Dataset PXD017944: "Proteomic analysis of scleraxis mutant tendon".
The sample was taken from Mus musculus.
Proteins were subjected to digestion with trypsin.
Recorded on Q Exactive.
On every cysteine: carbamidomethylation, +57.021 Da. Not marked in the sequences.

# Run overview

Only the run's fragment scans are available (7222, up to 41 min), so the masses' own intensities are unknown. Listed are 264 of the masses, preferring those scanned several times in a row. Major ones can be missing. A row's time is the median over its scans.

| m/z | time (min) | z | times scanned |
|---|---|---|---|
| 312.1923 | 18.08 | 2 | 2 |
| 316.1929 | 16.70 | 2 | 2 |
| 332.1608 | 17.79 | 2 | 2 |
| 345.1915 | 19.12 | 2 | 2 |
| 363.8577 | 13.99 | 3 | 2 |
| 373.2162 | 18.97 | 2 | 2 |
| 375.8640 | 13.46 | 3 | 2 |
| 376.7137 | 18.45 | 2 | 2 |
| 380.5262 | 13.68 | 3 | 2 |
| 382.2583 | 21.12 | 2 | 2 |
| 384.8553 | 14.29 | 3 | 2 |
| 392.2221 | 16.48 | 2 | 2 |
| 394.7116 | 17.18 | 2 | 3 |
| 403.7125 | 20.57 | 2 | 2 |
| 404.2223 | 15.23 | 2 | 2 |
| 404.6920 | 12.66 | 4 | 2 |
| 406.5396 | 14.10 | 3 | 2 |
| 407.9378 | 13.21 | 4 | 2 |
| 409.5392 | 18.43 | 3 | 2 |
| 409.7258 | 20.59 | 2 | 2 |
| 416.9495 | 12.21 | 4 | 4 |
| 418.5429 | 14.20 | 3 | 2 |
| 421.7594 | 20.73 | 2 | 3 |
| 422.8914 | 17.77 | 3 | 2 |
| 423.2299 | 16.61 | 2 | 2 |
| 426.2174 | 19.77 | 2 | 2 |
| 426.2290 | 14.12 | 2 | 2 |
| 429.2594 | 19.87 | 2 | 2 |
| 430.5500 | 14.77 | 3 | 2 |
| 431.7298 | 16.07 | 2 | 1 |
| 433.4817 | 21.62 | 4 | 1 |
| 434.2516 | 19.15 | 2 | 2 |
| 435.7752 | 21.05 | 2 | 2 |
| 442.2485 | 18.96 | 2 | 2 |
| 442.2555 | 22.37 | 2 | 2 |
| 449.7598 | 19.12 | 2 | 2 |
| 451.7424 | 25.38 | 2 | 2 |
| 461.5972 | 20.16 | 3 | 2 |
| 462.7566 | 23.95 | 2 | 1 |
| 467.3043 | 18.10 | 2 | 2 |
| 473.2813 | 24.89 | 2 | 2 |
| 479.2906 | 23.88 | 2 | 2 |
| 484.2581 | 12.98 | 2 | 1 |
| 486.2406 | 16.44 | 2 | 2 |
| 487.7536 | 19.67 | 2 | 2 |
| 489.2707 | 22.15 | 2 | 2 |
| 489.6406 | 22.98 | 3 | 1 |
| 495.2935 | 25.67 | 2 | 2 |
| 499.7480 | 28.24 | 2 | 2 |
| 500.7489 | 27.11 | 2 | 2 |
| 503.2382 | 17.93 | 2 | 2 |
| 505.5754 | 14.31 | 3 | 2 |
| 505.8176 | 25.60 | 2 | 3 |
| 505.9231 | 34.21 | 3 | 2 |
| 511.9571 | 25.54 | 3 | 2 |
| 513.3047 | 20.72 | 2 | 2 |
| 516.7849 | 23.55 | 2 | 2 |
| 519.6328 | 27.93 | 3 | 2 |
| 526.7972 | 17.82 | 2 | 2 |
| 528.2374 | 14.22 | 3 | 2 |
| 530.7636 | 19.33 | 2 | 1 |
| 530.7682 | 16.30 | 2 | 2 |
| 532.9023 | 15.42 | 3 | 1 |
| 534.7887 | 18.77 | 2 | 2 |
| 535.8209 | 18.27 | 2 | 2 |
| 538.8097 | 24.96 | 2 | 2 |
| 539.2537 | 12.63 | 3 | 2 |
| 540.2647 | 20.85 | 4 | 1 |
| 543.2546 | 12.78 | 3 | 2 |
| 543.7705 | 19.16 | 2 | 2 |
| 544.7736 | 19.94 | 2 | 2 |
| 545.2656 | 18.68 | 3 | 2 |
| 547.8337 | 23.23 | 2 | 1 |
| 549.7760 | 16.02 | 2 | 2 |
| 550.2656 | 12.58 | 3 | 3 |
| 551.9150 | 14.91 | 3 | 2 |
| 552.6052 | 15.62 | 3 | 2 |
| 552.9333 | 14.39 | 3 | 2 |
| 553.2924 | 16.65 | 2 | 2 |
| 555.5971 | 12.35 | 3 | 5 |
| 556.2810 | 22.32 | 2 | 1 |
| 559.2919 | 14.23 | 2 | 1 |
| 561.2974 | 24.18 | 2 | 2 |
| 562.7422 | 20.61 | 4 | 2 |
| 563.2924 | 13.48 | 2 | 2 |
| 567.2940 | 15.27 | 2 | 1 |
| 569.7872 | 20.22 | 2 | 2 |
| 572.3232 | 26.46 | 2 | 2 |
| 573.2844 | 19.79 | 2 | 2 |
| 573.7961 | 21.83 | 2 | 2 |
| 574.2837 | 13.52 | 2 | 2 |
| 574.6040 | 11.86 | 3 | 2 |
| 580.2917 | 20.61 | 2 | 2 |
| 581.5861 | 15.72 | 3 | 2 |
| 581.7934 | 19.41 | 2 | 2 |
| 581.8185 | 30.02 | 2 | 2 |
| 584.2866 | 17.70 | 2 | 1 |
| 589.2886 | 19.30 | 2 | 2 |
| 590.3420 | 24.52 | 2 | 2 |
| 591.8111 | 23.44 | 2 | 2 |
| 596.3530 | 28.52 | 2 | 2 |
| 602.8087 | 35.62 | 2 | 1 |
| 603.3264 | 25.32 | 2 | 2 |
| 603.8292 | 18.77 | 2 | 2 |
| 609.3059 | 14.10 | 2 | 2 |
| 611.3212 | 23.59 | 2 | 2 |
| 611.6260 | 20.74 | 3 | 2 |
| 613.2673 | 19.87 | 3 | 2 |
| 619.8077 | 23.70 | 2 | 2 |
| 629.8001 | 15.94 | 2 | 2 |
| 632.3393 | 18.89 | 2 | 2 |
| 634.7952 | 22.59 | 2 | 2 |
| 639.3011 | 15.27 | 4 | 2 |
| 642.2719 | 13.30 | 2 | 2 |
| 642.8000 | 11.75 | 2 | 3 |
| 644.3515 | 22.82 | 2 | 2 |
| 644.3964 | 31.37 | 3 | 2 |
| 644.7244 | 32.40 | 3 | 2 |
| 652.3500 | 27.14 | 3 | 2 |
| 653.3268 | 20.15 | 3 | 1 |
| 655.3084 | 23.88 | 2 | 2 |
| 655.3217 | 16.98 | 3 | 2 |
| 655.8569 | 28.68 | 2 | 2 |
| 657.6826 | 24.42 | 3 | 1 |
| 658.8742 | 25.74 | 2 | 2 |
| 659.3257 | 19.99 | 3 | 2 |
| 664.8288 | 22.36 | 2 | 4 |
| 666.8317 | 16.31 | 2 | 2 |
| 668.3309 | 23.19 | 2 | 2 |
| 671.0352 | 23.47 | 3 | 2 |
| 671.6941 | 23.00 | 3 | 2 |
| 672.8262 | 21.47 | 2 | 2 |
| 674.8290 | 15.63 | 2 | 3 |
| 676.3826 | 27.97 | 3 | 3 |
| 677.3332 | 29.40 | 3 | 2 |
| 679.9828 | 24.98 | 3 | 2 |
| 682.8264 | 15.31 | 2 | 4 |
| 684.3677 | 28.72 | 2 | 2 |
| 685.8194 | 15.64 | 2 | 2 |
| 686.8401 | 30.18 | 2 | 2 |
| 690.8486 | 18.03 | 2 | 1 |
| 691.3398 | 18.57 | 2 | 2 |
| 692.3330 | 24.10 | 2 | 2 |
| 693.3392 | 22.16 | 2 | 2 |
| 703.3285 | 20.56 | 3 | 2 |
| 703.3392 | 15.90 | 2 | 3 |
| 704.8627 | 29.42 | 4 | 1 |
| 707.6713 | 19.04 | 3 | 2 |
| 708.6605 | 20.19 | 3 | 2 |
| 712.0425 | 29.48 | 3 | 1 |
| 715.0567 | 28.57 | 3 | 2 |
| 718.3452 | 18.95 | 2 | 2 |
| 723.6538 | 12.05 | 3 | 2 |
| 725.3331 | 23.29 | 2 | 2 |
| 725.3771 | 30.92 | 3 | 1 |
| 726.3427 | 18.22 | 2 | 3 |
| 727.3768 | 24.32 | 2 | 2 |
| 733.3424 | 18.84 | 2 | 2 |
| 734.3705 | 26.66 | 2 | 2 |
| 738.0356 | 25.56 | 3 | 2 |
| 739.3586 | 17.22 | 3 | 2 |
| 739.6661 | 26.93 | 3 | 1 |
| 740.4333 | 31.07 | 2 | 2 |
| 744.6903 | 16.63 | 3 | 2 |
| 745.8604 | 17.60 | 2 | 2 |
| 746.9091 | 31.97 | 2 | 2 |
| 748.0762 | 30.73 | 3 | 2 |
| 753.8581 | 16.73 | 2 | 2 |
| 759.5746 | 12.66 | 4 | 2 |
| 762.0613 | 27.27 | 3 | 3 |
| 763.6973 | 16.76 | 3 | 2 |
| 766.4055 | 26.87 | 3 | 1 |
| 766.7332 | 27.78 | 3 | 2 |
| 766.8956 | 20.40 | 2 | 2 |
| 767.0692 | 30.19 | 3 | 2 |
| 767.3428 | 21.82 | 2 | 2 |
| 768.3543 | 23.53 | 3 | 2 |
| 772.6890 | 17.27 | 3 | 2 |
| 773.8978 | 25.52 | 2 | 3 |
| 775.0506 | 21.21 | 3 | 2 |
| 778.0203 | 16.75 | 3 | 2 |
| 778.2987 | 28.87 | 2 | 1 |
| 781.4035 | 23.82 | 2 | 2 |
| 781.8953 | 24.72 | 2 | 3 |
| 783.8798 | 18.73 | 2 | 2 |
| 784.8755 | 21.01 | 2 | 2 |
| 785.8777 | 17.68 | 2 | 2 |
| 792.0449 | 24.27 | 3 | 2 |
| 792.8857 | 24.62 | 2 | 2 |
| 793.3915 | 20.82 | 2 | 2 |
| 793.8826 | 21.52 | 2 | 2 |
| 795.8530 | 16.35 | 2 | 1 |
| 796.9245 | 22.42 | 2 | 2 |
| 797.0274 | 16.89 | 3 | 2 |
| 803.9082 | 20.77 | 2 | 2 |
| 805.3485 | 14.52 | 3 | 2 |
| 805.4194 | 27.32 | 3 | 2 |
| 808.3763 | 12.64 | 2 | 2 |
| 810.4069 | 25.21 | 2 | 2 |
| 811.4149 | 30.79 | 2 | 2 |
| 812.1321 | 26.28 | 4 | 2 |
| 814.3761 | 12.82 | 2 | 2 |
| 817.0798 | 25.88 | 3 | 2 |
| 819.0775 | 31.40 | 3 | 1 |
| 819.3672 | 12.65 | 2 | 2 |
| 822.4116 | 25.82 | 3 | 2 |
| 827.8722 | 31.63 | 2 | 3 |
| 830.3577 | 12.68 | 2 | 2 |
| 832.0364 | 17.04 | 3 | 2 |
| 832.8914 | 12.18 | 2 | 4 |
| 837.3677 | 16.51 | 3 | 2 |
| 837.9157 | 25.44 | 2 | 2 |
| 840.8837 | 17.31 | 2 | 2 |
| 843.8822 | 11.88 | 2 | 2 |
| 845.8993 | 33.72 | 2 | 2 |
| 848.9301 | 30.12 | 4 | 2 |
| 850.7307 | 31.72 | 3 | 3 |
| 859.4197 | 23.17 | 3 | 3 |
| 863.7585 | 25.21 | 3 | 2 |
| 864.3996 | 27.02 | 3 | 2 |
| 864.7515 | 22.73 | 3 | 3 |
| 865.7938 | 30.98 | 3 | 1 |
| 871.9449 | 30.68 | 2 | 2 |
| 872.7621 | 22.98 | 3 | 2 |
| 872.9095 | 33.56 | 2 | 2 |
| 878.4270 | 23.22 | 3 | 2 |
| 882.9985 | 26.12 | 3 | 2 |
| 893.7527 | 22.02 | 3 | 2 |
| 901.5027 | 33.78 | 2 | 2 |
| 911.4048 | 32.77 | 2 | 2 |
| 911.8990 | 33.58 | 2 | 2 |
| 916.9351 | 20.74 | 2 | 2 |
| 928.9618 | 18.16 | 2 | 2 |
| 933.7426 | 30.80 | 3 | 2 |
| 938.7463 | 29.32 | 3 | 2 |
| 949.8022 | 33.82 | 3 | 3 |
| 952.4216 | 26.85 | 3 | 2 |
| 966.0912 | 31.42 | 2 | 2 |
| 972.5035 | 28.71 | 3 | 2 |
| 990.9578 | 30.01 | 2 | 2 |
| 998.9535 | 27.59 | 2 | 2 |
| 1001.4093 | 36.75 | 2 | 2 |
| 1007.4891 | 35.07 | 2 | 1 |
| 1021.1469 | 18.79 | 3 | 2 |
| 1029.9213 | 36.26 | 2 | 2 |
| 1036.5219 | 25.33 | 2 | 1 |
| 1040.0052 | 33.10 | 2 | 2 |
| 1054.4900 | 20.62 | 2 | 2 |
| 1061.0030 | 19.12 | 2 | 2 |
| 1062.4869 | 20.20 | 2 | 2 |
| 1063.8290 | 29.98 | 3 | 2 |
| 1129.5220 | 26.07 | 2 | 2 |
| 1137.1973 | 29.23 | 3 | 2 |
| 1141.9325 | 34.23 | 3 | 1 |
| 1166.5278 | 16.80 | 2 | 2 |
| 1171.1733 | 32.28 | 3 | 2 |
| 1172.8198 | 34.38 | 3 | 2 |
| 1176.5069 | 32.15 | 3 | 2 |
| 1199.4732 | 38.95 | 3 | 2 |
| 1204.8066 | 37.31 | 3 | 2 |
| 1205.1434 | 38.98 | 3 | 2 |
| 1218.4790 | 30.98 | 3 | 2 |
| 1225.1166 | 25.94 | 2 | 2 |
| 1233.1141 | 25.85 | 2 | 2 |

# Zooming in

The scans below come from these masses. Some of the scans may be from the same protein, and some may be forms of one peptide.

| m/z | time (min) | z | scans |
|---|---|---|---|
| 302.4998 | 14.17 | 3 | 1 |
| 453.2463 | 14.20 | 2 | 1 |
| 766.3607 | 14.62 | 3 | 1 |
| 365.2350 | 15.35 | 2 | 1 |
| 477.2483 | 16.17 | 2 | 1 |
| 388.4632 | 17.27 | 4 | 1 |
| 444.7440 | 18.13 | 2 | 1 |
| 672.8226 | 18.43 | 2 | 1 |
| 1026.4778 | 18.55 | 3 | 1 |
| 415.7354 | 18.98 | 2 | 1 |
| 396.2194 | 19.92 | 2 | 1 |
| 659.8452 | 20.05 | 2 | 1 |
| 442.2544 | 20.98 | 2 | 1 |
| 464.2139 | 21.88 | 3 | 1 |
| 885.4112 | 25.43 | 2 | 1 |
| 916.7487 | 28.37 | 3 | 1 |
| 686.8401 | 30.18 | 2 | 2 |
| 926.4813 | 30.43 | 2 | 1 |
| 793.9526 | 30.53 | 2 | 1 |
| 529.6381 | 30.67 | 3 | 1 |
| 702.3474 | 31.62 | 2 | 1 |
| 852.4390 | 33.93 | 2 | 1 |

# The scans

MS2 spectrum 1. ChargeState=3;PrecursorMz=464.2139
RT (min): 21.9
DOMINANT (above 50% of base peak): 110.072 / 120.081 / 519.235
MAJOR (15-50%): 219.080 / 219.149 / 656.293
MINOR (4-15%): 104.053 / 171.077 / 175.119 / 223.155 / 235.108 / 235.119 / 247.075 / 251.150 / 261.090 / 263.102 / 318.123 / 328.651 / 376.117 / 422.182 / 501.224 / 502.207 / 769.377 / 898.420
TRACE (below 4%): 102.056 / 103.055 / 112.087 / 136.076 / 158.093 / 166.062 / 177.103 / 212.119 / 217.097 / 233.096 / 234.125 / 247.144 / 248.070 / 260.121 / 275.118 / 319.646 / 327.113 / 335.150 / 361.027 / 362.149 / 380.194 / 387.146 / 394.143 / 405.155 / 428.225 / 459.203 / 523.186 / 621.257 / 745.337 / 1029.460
Likeliest peptide: VFDMELHPSCR
Assignment confidence: confident
Close rivals: none
From: Procollagen C-endopeptidase enhancer 1 (Pcolce, Q61398)
Assigned peaks:
* 120.081 = Imm-F
* 519.235 = y4
* 110.072 = Imm-H
* 219.080 = internal DM-CO
* 219.149 = a2
* 656.293 = y5
* 247.075 = internal DM
* 104.053 = Imm-M
* 263.102 = internal FD
* 175.119 = y1
* 376.117 = internal DME
* 769.377 = y6
* 502.207 = y4-NH3
* 328.651 = y5++
* 235.119 = internal HP
* 261.090 = internal ME
* 898.420 = y7
* 422.182 = y3
* 251.150 = internal LH
* 235.108 = internal FD-CO
* 223.155 = internal LH-CO
* 318.123 = y2-NH3
* 501.224 = y4-H2O
* 405.155 = y3-NH3
* 102.056 = Imm-E
* 233.096 = internal ME-CO
* 380.194 = internal ELH
* 112.087 = Imm-R-NH3
* 319.646 = y5-H2O++
* 523.186 = internal FDME
* 335.150 = y2
* 1029.460 = y8
* 260.121 = y4++
* 248.070 = internal SC
* 394.143 = internal FDM
* 158.093 = y1-NH3
* 247.144 = b2

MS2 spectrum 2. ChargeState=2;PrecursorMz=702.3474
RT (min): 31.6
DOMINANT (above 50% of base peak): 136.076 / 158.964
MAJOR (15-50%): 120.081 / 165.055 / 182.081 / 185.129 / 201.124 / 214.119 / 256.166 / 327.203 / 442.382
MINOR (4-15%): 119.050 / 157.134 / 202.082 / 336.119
Likeliest peptide: LAAAVSNFGYDLY
Assignment confidence: leaning
Close rivals: none
From: Pigment epithelium-derived factor (Serpinf1, P97298), if the peptide is right
Assigned peaks:
* 136.076 = Imm-Y
* 182.081 = y1
* 256.166 = b3
* 120.081 = Imm-F
* 185.129 = b2
* 327.203 = b4
* 214.119 = internal AAA
* 202.082 = internal SN
* 157.134 = a2
* 336.119 = internal GYD

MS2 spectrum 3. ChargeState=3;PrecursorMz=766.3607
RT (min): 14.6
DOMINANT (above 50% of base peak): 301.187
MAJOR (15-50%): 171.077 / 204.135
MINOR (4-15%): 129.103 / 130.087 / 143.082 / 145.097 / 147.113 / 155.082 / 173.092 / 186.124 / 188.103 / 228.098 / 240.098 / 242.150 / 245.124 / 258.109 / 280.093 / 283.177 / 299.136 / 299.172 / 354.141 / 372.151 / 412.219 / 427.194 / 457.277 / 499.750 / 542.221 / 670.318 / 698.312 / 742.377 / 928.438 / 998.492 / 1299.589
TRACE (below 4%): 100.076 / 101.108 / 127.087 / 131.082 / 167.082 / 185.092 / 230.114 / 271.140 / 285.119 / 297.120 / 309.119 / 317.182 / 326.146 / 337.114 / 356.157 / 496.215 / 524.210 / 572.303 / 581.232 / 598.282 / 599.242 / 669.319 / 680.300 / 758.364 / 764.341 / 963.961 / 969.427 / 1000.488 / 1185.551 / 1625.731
Likeliest peptide: not identified

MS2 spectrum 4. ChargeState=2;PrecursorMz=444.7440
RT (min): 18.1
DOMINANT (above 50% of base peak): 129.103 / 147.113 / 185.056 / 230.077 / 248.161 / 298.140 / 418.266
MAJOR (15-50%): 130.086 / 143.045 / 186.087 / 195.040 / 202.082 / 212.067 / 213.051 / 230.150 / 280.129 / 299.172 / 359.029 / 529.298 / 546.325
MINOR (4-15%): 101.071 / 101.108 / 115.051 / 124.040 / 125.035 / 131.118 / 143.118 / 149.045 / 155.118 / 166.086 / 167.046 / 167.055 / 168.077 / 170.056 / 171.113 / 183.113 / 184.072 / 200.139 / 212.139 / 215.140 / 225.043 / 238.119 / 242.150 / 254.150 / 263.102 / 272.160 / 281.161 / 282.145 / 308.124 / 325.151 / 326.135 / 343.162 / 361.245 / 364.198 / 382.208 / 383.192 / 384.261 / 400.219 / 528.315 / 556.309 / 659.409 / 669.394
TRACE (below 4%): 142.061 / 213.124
Likeliest peptide: DNIQGITK
Assignment confidence: confident
Close rivals: none
From: Histone H4 (H4c1, P62806)
Assigned peaks:
* 248.161 = y2
* 230.077 = b2
* 147.113 = y1
* 129.103 = y1-H2O
* 418.266 = y4
* 130.086 = y1-NH3
* 529.298 = y5-NH3
* 299.172 = internal IQG
* 213.051 = b2-NH3
* 212.067 = b2-H2O
* 230.150 = y2-H2O
* 202.082 = a2
* 186.087 = internal QG
* 546.325 = y5
* 242.150 = internal IQ
* 528.315 = y5-H2O
* 143.118 = internal GI-CO
* 171.113 = internal GI
* 659.409 = y6
* 326.135 = b3-NH3
* 254.150 = internal GIT-H2O
* 101.071 = Imm-Q
* 361.245 = y3
* 272.160 = internal GIT
* 343.162 = b3
* 400.219 = internal QGIT
* 215.140 = internal IT
* 325.151 = b3-H2O
* 101.108 = Imm-K

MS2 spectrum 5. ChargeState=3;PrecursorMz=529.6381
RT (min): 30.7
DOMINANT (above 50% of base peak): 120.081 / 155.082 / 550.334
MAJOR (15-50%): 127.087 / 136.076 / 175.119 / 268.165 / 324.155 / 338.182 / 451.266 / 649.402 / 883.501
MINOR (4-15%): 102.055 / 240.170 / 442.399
Likeliest peptide: GPILPPESFVVLYR
Assignment confidence: confident
Close rivals: none
From: Procollagen C-endopeptidase enhancer 1 (Pcolce, Q61398)
Assigned peaks:
* 120.081 = Imm-F
* 550.334 = y4
* 155.082 = b2
* 127.087 = a2
* 451.266 = y3
* 175.119 = y1
* 649.402 = y5
* 136.076 = Imm-Y
* 268.165 = b3
* 324.155 = internal PPE
* 883.501 = y7
* 338.182 = y2
* 240.170 = a3
* 102.055 = Imm-E

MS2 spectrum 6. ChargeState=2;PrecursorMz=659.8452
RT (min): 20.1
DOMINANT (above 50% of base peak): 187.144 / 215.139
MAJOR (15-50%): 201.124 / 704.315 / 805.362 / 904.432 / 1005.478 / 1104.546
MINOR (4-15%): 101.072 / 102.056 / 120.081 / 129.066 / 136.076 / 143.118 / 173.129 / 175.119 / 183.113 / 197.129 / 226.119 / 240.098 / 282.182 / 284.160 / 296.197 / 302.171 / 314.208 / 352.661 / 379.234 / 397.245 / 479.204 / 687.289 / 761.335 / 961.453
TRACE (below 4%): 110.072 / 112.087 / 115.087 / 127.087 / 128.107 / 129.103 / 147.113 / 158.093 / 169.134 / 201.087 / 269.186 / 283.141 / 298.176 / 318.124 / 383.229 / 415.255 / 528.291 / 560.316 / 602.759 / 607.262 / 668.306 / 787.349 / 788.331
Likeliest peptide: TLVTVTPQGSCR
Assignment confidence: confident
Close rivals: none
From: Cartilage intermediate layer protein 2 (Cilp2, D3Z7H8)
Assigned peaks:
* 187.144 = a2
* 215.139 = b2
* 704.315 = y6
* 805.362 = y7
* 1005.478 = y9
* 201.124 = internal VT
* 904.432 = y8
* 1104.546 = y10
* 397.245 = b4-H2O
* 173.129 = internal VT-CO
* 175.119 = y1
* 183.113 = internal VT-H2O
* 687.289 = y6-NH3
* 314.208 = b3
* 352.661 = y6++
* 101.072 = Imm-Q
* 226.119 = internal PQ
* 284.160 = internal TVT-H2O
* 479.204 = y4
* 302.171 = internal TVT
* 197.129 = b2-H2O
* 296.197 = b3-H2O
* 788.331 = y7-NH3
* 112.087 = Imm-R-NH3
* 283.141 = internal PQG
* 158.093 = y1-NH3
* 298.176 = internal VTP
* 415.255 = b4
* 607.262 = y5
* 787.349 = y7-H2O
* 318.124 = y2-NH3

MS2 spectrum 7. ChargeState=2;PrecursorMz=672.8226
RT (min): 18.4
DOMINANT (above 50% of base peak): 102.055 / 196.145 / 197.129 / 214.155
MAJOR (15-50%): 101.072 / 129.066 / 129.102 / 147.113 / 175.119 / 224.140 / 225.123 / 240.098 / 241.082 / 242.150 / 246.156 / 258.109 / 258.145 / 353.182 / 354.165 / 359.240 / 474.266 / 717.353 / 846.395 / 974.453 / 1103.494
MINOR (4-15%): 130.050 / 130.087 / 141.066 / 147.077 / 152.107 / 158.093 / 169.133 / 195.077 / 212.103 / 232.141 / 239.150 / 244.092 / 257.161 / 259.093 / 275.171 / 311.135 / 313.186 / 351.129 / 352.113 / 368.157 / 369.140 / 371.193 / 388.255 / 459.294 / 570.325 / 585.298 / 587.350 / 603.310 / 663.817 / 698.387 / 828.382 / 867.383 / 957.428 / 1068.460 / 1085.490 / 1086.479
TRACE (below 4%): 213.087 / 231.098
Likeliest peptide: QLEQENEDLAR
Assignment confidence: confident
Close rivals: none
From: Myocilin (Myoc, O70624)
Assigned peaks:
* 102.055 = Imm-E
* 214.155 = a2
* 175.119 = y1
* 359.240 = y3
* 101.072 = a1
* 224.140 = b2-H2O
* 240.098 = internal EQ-H2O
* 225.123 = b2-NH3
* 242.150 = b2
* 846.395 = y7
* 246.156 = y2
* 1103.494 = y9
* 717.353 = y6
* 474.266 = y4
* 354.165 = b3-NH3
* 353.182 = b3-H2O
* 258.109 = internal EQ
* 974.453 = y8
* 957.428 = y8-NH3
* 663.817 = precursor-H2O++
* 371.193 = b3
* 603.310 = y5
* 158.093 = y1-NH3
* 828.382 = y7-H2O
* 585.298 = y5-H2O
* 1085.490 = y9-H2O
* 1086.479 = y9-NH3
* 244.092 = internal EN

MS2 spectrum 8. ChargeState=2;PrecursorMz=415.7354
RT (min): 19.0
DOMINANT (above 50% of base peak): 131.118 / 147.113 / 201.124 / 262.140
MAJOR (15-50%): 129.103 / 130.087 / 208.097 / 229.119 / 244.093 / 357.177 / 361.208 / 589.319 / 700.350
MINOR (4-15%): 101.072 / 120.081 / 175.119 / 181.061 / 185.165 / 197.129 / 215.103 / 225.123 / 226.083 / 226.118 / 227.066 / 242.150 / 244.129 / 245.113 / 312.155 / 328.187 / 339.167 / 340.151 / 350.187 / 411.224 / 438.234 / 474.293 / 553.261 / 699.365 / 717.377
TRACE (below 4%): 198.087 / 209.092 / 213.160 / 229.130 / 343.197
Likeliest peptide: LQDLVDK
Assignment confidence: confident
Close rivals: none
From: Myosin-4 (Myh4, Q5SX39) (or a close relative)
Assigned peaks:
* 262.140 = y2
* 147.113 = y1
* 201.124 = internal DL-CO
* 129.103 = y1-H2O
* 229.119 = internal DL
* 130.087 = y1-NH3
* 357.177 = b3
* 361.208 = y3
* 244.093 = internal QD
* 589.319 = y5
* 700.350 = y6-NH3
* 225.123 = b2-NH3
* 340.151 = b3-NH3
* 242.150 = b2
* 474.293 = y4
* 245.113 = y2-NH3
* 244.129 = y2-H2O
* 339.167 = b3-H2O
* 101.072 = Imm-Q
* 350.187 = y6-H2O++
* 328.187 = internal DLV
* 717.377 = y6
* 699.365 = y6-H2O
* 185.165 = internal LV-CO
* 215.103 = internal VD
* 343.197 = y3-H2O
* 213.160 = internal LV

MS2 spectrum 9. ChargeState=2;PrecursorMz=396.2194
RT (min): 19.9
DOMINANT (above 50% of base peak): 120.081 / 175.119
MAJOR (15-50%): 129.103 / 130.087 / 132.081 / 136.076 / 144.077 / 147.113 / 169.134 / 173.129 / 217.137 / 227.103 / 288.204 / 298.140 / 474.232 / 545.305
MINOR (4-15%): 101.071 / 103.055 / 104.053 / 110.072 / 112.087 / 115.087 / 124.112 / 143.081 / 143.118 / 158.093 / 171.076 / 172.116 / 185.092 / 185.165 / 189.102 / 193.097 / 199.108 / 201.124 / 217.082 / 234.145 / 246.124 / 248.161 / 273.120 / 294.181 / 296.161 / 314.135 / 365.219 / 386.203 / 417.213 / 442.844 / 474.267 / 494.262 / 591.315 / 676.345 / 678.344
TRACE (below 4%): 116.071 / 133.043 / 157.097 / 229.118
Likeliest peptide: ISPEAFK
Assignment confidence: confident
Close rivals: none
From: Decorin (Dcn, P28654)
Assigned peaks:
* 120.081 = Imm-F
* 129.103 = y1-H2O
* 173.129 = a2
* 147.113 = y1
* 298.140 = internal PEA
* 130.087 = y1-NH3
* 201.124 = b2
* 365.219 = y3
* 294.181 = y2
* 591.315 = y5
* 296.161 = y5++
* 494.262 = y4
* 678.344 = y6
* 314.135 = internal SPE

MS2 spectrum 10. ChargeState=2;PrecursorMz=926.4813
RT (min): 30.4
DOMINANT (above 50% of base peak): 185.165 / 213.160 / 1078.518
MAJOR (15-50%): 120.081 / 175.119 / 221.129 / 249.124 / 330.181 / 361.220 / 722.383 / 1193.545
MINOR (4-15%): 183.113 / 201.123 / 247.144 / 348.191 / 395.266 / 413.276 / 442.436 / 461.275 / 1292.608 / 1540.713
Likeliest peptide: LVVTFVDPSGDFVDSVR
Assignment confidence: confident
Close rivals: none
From: Cartilage intermediate layer protein 2 (Cilp2, D3Z7H8)
Assigned peaks:
* 1078.518 = y10
* 213.160 = b2
* 185.165 = a2
* 361.220 = y3
* 120.081 = Imm-F
* 722.383 = y6
* 249.124 = internal TF
* 221.129 = internal TF-CO
* 330.181 = internal VTF-H2O
* 1193.545 = y11
* 175.119 = y1
* 201.123 = internal VT
* 183.113 = internal VT-H2O
* 348.191 = internal VTF
* 395.266 = b4-H2O
* 413.276 = b4
* 1292.608 = y12
* 247.144 = internal FV

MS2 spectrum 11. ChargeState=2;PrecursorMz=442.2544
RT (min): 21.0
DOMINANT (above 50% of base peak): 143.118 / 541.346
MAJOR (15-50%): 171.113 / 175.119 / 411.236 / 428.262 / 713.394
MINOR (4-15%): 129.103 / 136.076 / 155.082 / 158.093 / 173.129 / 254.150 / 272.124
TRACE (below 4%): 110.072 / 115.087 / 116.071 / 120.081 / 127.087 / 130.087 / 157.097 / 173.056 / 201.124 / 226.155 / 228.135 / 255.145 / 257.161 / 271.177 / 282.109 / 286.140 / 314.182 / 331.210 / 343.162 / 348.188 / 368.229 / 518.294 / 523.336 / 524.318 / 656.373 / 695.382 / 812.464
Likeliest peptide: AVDGGIPVR
Assignment confidence: tentative
Close rivals: AVDGIGPVR, tentative
The peaks leave doubt about the order of one residue pair.
From: Protocadherin Fat 3 (Fat3, Q8BNA6), if the peptide is right
Assigned peaks for the leading candidate:
* 143.118 = a2
* 541.346 = y5
* 713.394 = y7
* 171.113 = b2
* 175.119 = y1
* 272.124 = internal VDG
* 158.093 = y1-NH3
* 271.177 = y5++
* 343.162 = b4
* 524.318 = y5-NH3
* 286.140 = b3
* 228.135 = internal GGI
* 173.056 = internal DG
* 257.161 = y2-NH3
* 812.464 = y8
* 695.382 = y7-H2O

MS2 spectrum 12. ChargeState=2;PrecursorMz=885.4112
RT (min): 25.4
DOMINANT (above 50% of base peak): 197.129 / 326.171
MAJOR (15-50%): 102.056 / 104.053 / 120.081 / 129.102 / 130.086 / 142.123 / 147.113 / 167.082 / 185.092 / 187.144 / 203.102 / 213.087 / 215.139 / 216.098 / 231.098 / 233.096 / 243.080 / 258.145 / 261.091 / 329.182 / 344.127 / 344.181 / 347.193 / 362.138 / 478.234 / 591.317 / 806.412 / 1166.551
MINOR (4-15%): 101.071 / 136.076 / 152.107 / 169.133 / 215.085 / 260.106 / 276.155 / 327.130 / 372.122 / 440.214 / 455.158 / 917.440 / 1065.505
Likeliest peptide: LTEMETMQSQLMAEK
Assignment confidence: confident
Close rivals: none
From: Myosin-9 (Myh9, Q8VDD5)
Assigned peaks:
* 197.129 = b2-H2O
* 326.171 = b3-H2O
* 231.098 = internal TE
* 478.234 = y4
* 187.144 = a2
* 147.113 = y1
* 233.096 = internal TM
* 347.193 = y3
* 102.056 = Imm-E
* 213.087 = internal TE-H2O
* 344.181 = b3
* 261.091 = internal EM
* 806.412 = y7
* 104.053 = Imm-M
* 591.317 = y5
* 215.139 = b2
* 362.138 = internal TEM
* 130.086 = y1-NH3
* 129.102 = y1-H2O
* 329.182 = y3-H2O
* 258.145 = y2-H2O
* 344.127 = internal TEM-H2O
* 243.080 = internal EM-H2O
* 203.102 = internal TE-CO
* 1166.551 = y10
* 216.098 = internal QS
* 276.155 = y2
* 917.440 = y8-NH3
* 101.071 = Imm-Q
* 1065.505 = y9
* 260.106 = internal MQ
* 215.085 = internal TM-H2O

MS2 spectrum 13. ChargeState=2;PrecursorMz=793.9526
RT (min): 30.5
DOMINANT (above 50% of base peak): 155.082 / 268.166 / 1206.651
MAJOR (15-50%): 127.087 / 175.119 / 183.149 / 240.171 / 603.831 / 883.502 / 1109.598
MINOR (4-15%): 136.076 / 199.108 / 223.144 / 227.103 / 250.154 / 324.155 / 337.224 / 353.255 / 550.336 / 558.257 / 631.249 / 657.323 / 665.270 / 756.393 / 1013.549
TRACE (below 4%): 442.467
The same neutral mass as scan 5, at another charge and at about the same time. Shared peaks include that scan's b2, b3, y1, y4 and y7.
Likeliest peptide: GPILPPESFVVLYR
Assignment confidence: confident
Close rivals: none
From: Procollagen C-endopeptidase enhancer 1 (Pcolce, Q61398)
Assigned peaks:
* 155.082 = b2
* 1206.651 = y10
* 268.166 = b3
* 127.087 = a2
* 240.171 = a3
* 1109.598 = y9
* 603.831 = y10++
* 883.502 = y7
* 175.119 = y1
* 136.076 = Imm-Y
* 199.108 = internal PE-CO
* 250.154 = b3-H2O
* 227.103 = internal PE
* 657.323 = internal PPESFV
* 324.155 = internal PPE
* 550.336 = y4
* 558.257 = internal PPESF

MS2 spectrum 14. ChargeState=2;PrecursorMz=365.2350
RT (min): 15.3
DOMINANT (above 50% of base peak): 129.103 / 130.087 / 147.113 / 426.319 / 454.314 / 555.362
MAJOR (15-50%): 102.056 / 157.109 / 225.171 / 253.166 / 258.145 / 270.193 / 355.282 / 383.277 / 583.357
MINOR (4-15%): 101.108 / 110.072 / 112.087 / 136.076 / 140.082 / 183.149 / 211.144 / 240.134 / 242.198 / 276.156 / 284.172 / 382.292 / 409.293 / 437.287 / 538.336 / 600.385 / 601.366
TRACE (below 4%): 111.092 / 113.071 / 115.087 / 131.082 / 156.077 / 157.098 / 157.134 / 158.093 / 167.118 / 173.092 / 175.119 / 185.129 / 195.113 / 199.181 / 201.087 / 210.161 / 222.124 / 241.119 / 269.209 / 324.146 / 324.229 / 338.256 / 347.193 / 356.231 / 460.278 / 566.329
Likeliest peptide: unassigned

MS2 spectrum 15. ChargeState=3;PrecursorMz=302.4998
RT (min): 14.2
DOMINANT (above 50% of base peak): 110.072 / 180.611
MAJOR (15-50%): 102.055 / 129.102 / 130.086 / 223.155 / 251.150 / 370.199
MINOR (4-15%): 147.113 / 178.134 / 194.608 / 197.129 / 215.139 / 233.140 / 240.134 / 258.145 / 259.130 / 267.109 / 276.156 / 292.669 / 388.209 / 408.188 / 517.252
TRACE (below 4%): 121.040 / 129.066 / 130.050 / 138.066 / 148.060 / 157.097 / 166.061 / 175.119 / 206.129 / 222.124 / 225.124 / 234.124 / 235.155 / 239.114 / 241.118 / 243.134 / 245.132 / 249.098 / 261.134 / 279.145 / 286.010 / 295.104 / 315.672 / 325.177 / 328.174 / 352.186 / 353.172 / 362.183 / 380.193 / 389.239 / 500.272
Likeliest peptide: HIHELEK
Assignment confidence: confident
Close rivals: none
From: Myosin-4 (Myh4, Q5SX39) (or a close relative)
Assigned peaks:
* 110.072 = Imm-H
* 102.055 = Imm-E
* 370.199 = b3-H2O
* 129.102 = y1-H2O
* 223.155 = a2
* 130.086 = y1-NH3
* 251.150 = b2
* 147.113 = y1
* 258.145 = y2-H2O
* 215.139 = internal EL-CO
* 194.608 = b3++
* 259.130 = b4++
* 388.209 = b3
* 267.109 = internal HE
* 517.252 = b4
* 233.140 = b2-H2O
* 276.156 = y2
* 243.134 = internal EL
* 380.193 = b6++
* 249.098 = internal HE-H2O
* 239.114 = internal HE-CO
* 389.239 = y3
* 225.124 = internal EL-H2O
* 328.174 = y5++
* 315.672 = b5++
* 500.272 = y4-H2O

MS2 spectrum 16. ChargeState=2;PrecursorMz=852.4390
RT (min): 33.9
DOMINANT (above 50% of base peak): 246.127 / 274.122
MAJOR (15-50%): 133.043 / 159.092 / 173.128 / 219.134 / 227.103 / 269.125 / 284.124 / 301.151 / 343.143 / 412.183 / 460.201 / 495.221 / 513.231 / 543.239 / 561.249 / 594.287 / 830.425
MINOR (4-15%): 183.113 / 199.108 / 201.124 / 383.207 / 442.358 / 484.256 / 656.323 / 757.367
Likeliest peptide: CIWTITVPEGQTVSL
Assignment confidence: fairly confident
Close rivals: none
From: Procollagen C-endopeptidase enhancer 1 (Pcolce, Q61398)
Assigned peaks:
* 246.127 = a2
* 274.122 = b2
* 412.183 = internal PEGQ
* 227.103 = internal PE
* 219.134 = y2
* 543.239 = b4-H2O
* 284.124 = internal PEG
* 561.249 = b4
* 159.092 = Imm-W
* 513.231 = internal PEGQT
* 460.201 = b3
* 830.425 = y8
* 133.043 = a1
* 199.108 = internal PE-CO
* 656.323 = b5-H2O
* 757.367 = b6-H2O
* 201.124 = y2-H2O

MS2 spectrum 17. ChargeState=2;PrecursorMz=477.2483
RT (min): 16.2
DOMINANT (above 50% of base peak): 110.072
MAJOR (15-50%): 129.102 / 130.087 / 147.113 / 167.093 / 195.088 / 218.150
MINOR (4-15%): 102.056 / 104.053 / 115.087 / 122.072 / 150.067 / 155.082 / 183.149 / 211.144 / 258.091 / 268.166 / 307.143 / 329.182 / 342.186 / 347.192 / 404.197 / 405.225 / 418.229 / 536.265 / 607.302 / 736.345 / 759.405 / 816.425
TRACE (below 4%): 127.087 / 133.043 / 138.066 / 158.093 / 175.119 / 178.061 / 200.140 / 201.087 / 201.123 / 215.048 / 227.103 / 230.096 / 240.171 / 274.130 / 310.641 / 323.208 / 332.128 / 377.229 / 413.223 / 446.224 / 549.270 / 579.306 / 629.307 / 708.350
Likeliest peptide: HGPLMAEAK
Assignment confidence: confident
Close rivals: none
From: Tenascin XB (Tnxb, A0A5F8MPH8)
Assigned peaks:
* 110.072 = Imm-H
* 195.088 = b2
* 129.102 = y1-H2O
* 130.087 = y1-NH3
* 147.113 = y1
* 218.150 = y2
* 167.093 = a2
* 404.197 = b8++
* 211.144 = internal PL
* 102.056 = Imm-E
* 183.149 = internal PL-CO
* 536.265 = b5
* 607.302 = b6
* 155.082 = internal GP
* 405.225 = b4
* 268.166 = internal GPL
* 418.229 = y4
* 342.186 = internal PLM
* 104.053 = Imm-M
* 329.182 = y3-H2O
* 736.345 = b7
* 816.425 = y8
* 347.192 = y3
* 759.405 = y7
* 549.270 = y5
* 127.087 = internal GP-CO
* 332.128 = internal MAE
* 201.087 = internal AE
* 200.140 = y2-H2O
* 274.130 = b3-H2O
* 377.229 = a4
* 201.123 = y2-NH3
* 413.223 = internal PLMA
* 708.350 = a7
* 579.306 = a6

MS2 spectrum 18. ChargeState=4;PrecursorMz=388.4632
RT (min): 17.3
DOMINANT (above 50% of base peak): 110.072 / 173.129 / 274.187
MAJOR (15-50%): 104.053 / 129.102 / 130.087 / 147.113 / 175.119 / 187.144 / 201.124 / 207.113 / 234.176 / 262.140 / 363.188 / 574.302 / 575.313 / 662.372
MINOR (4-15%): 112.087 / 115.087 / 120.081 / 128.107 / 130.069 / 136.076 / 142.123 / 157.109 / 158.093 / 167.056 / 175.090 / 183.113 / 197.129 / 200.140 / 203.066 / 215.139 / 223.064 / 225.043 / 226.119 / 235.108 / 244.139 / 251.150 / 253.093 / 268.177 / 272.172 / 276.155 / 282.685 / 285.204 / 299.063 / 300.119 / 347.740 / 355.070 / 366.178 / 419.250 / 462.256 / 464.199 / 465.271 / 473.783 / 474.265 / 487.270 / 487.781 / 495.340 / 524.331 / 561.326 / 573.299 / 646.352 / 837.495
Likeliest peptide: RKPLNIDHLSDDK
Assignment confidence: confident
Close rivals: none
From: Troponin T, fast skeletal muscle (Tnnt3, Q9QZ47)
Assigned peaks:
* 110.072 = Imm-H
* 129.102 = y1-H2O
* 147.113 = y1
* 262.140 = y2
* 130.087 = y1-NH3
* 285.204 = b2
* 464.199 = y4
* 112.087 = Imm-R-NH3
* 487.781 = b8++
* 837.495 = b7
* 268.177 = b2-NH3
* 366.178 = internal IDH
* 495.340 = b4
* 419.250 = b7++

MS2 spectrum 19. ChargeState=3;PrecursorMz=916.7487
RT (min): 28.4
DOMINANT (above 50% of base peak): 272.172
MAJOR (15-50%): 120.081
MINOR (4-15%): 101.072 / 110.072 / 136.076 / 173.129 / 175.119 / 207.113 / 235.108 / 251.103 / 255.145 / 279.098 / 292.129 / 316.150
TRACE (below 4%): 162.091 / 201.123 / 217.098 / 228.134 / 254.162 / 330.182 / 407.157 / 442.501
Likeliest peptide: FSLDYQVITGGHYDVDCYVEDPR
Assignment confidence: tentative
Close rivals: none
From: Transmembrane emp24 domain-containing protein 3 (Tmed3, Q78IS1), if the peptide is right
Assigned peaks:
* 272.172 = y2
* 120.081 = Imm-F
* 175.119 = y1
* 136.076 = Imm-Y
* 207.113 = a2
* 235.108 = b2
* 292.129 = internal YQ
* 110.072 = Imm-H
* 251.103 = internal DY-CO
* 173.129 = internal SL-CO
* 255.145 = y2-NH3
* 101.072 = Imm-Q
* 279.098 = internal DY
* 316.150 = internal SLD
* 407.157 = internal DYQ
* 201.123 = internal SL
* 254.162 = y2-H2O
* 217.098 = b2-H2O
* 228.134 = internal QV
* 330.182 = b3-H2O

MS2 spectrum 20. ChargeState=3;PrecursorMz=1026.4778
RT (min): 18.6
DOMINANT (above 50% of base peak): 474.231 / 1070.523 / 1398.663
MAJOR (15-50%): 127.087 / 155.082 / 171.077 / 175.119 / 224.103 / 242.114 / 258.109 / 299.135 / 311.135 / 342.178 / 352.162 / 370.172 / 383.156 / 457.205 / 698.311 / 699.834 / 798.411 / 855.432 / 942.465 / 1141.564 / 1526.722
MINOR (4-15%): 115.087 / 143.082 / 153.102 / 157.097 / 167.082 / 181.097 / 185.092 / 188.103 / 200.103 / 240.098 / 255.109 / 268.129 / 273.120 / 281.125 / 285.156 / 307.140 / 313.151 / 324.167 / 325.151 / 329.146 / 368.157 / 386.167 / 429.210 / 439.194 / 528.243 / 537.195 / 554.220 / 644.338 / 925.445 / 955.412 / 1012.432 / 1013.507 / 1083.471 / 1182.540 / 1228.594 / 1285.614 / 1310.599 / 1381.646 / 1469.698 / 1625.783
Likeliest peptide: unassigned

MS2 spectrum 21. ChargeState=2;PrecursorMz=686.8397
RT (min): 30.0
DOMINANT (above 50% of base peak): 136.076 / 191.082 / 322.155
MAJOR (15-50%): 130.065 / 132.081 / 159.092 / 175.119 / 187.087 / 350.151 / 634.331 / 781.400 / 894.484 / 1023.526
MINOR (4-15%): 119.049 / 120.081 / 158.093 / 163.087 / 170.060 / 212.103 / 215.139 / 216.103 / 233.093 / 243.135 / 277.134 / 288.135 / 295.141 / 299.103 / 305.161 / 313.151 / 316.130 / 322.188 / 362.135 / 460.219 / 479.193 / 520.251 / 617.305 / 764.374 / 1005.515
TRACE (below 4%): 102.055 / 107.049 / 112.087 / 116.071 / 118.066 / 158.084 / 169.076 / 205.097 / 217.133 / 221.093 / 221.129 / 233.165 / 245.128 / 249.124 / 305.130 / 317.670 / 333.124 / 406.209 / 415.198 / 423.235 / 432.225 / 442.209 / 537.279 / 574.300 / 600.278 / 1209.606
Likeliest peptide: YWEIFPNTFR
Assignment confidence: confident
Close rivals: none
From: Decorin (Dcn, P28654)
Assigned peaks:
* 136.076 = Imm-Y
* 322.155 = a2
* 634.331 = y5
* 350.151 = b2
* 1023.526 = y8
* 781.400 = y6
* 159.092 = Imm-W
* 894.484 = y7
* 175.119 = y1
* 316.130 = internal WE
* 120.081 = Imm-F
* 617.305 = y5-NH3
* 479.193 = b3
* 212.103 = internal PN
* 313.151 = internal PNT
* 215.139 = internal EI-CO
* 1005.515 = y8-H2O
* 764.374 = y6-NH3
* 322.188 = y2
* 520.251 = y4-NH3
* 243.135 = internal EI
* 460.219 = internal FPNT
* 295.141 = internal PNT-H2O
* 305.161 = y2-NH3
* 288.135 = internal WE-CO
* 158.093 = y1-NH3
* 102.055 = Imm-E
* 423.235 = y3
* 245.128 = internal FP
* 249.124 = internal TF
* 1209.606 = y9
* 217.133 = internal FP-CO
* 221.129 = internal TF-CO
* 537.279 = y4
* 406.209 = y3-NH3
* 112.087 = Imm-R-NH3
* 317.670 = y5++

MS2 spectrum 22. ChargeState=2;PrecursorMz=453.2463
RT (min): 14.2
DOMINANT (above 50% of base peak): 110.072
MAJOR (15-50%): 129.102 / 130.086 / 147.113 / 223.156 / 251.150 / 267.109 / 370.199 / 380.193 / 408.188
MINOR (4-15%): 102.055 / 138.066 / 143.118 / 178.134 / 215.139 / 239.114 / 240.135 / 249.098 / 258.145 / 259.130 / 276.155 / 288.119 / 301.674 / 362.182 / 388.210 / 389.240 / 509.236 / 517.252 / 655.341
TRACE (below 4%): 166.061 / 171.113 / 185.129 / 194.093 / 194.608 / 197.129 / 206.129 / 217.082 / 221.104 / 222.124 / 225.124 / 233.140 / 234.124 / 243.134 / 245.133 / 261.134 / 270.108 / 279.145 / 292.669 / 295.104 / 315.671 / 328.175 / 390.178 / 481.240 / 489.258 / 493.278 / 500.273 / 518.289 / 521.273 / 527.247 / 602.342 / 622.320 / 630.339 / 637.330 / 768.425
The same neutral mass as scan 15, at another charge and at about the same time. The peaks in common include that scan's b4, b4++, b5++, b6++, y1, y2, y3 and y5++.
Likeliest peptide: HIHELEK
Assignment confidence: confident
Close rivals: none
From: Myosin-4 (Myh4, Q5SX39) (or a close relative)
Assigned peaks:
* 110.072 = Imm-H
* 223.156 = a2
* 129.102 = y1-H2O
* 130.086 = y1-NH3
* 267.109 = internal HE
* 251.150 = b2
* 147.113 = y1
* 380.193 = b6++
* 370.199 = b3-H2O
* 102.055 = Imm-E
* 258.145 = y2-H2O
* 655.341 = y5
* 517.252 = b4
* 509.236 = internal HELE
* 239.114 = internal HE-CO
* 389.240 = y3
* 249.098 = internal HE-H2O
* 215.139 = internal EL-CO
* 259.130 = b4++
* 276.155 = y2
* 388.210 = b3
* 630.339 = b5
* 315.671 = b5++
* 500.273 = y4-H2O
* 768.425 = y6
* 243.134 = internal EL
* 493.278 = internal IHEL
* 637.330 = y5-H2O
* 225.124 = internal EL-H2O
* 233.140 = b2-H2O
* 602.342 = a5
* 489.258 = a4
* 328.175 = y5++

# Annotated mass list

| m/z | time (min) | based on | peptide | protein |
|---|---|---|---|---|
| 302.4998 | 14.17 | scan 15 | HIHELEK | Myh4 (or a close relative) |
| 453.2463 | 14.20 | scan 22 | HIHELEK | Myh4 (or a close relative) |
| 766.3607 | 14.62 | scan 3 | no label | - |
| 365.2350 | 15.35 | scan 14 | no label | - |
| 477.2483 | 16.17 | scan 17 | HGPLMAEAK | Tnxb |
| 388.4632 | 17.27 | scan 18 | RKPLNIDHLSDDK | Tnnt3 |
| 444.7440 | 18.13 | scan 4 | DNIQGITK | H4c1 |
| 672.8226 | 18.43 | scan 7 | QLEQENEDLAR | Myoc |
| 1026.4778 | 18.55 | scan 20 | no label | - |
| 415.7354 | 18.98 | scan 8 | LQDLVDK | Myh4 (or a close relative) |
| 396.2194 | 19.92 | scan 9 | ISPEAFK | Dcn |
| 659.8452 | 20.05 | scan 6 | TLVTVTPQGSCR | Cilp2 |
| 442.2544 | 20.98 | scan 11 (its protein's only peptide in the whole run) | AVDGGIPVR (uncertain) | Fat3, if the peptide is right (rests on one peptide) |
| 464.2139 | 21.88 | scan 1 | VFDMELHPSCR | Pcolce |
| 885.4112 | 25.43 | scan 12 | LTEMETMQSQLMAEK | Myh9 |
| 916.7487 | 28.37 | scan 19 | FSLDYQVITGGHYDVDCYVEDPR (uncertain) | Tmed3, if the peptide is right |
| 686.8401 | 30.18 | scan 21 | YWEIFPNTFR | Dcn |
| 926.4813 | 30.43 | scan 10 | LVVTFVDPSGDFVDSVR | Cilp2 |
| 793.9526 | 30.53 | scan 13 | GPILPPESFVVLYR | Pcolce |
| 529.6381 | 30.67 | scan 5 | GPILPPESFVVLYR | Pcolce |
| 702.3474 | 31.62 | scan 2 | LAAAVSNFGYDLY (uncertain) | Serpinf1, if the peptide is right |
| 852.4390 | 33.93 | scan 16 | CIWTITVPEGQTVSL | Pcolce |

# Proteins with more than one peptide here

- Scans 1, 5, 13 and 16: 3 peptides of Procollagen C-endopeptidase enhancer 1 (Pcolce, Q61398). These scans cover residues 62-76, 80-90 and 432-445 of its 468 residues.
- Scans 6 and 10: 2 peptides of Cartilage intermediate layer protein 2 (Cilp2, D3Z7H8). These scans cover residues 521-537 and 1014-1025 of its 1162 residues.
- Scans 8, 15 and 22: 2 peptides of Myosin-4 (Myh4, Q5SX39). These scans cover residues 1526-1532 and 1868-1874 of its 1939 residues. Each could also come from a close relative.
- Scans 9 and 21: 2 peptides of Decorin (Dcn, P28654). These scans cover residues 115-121 and 331-340 of its 354 residues.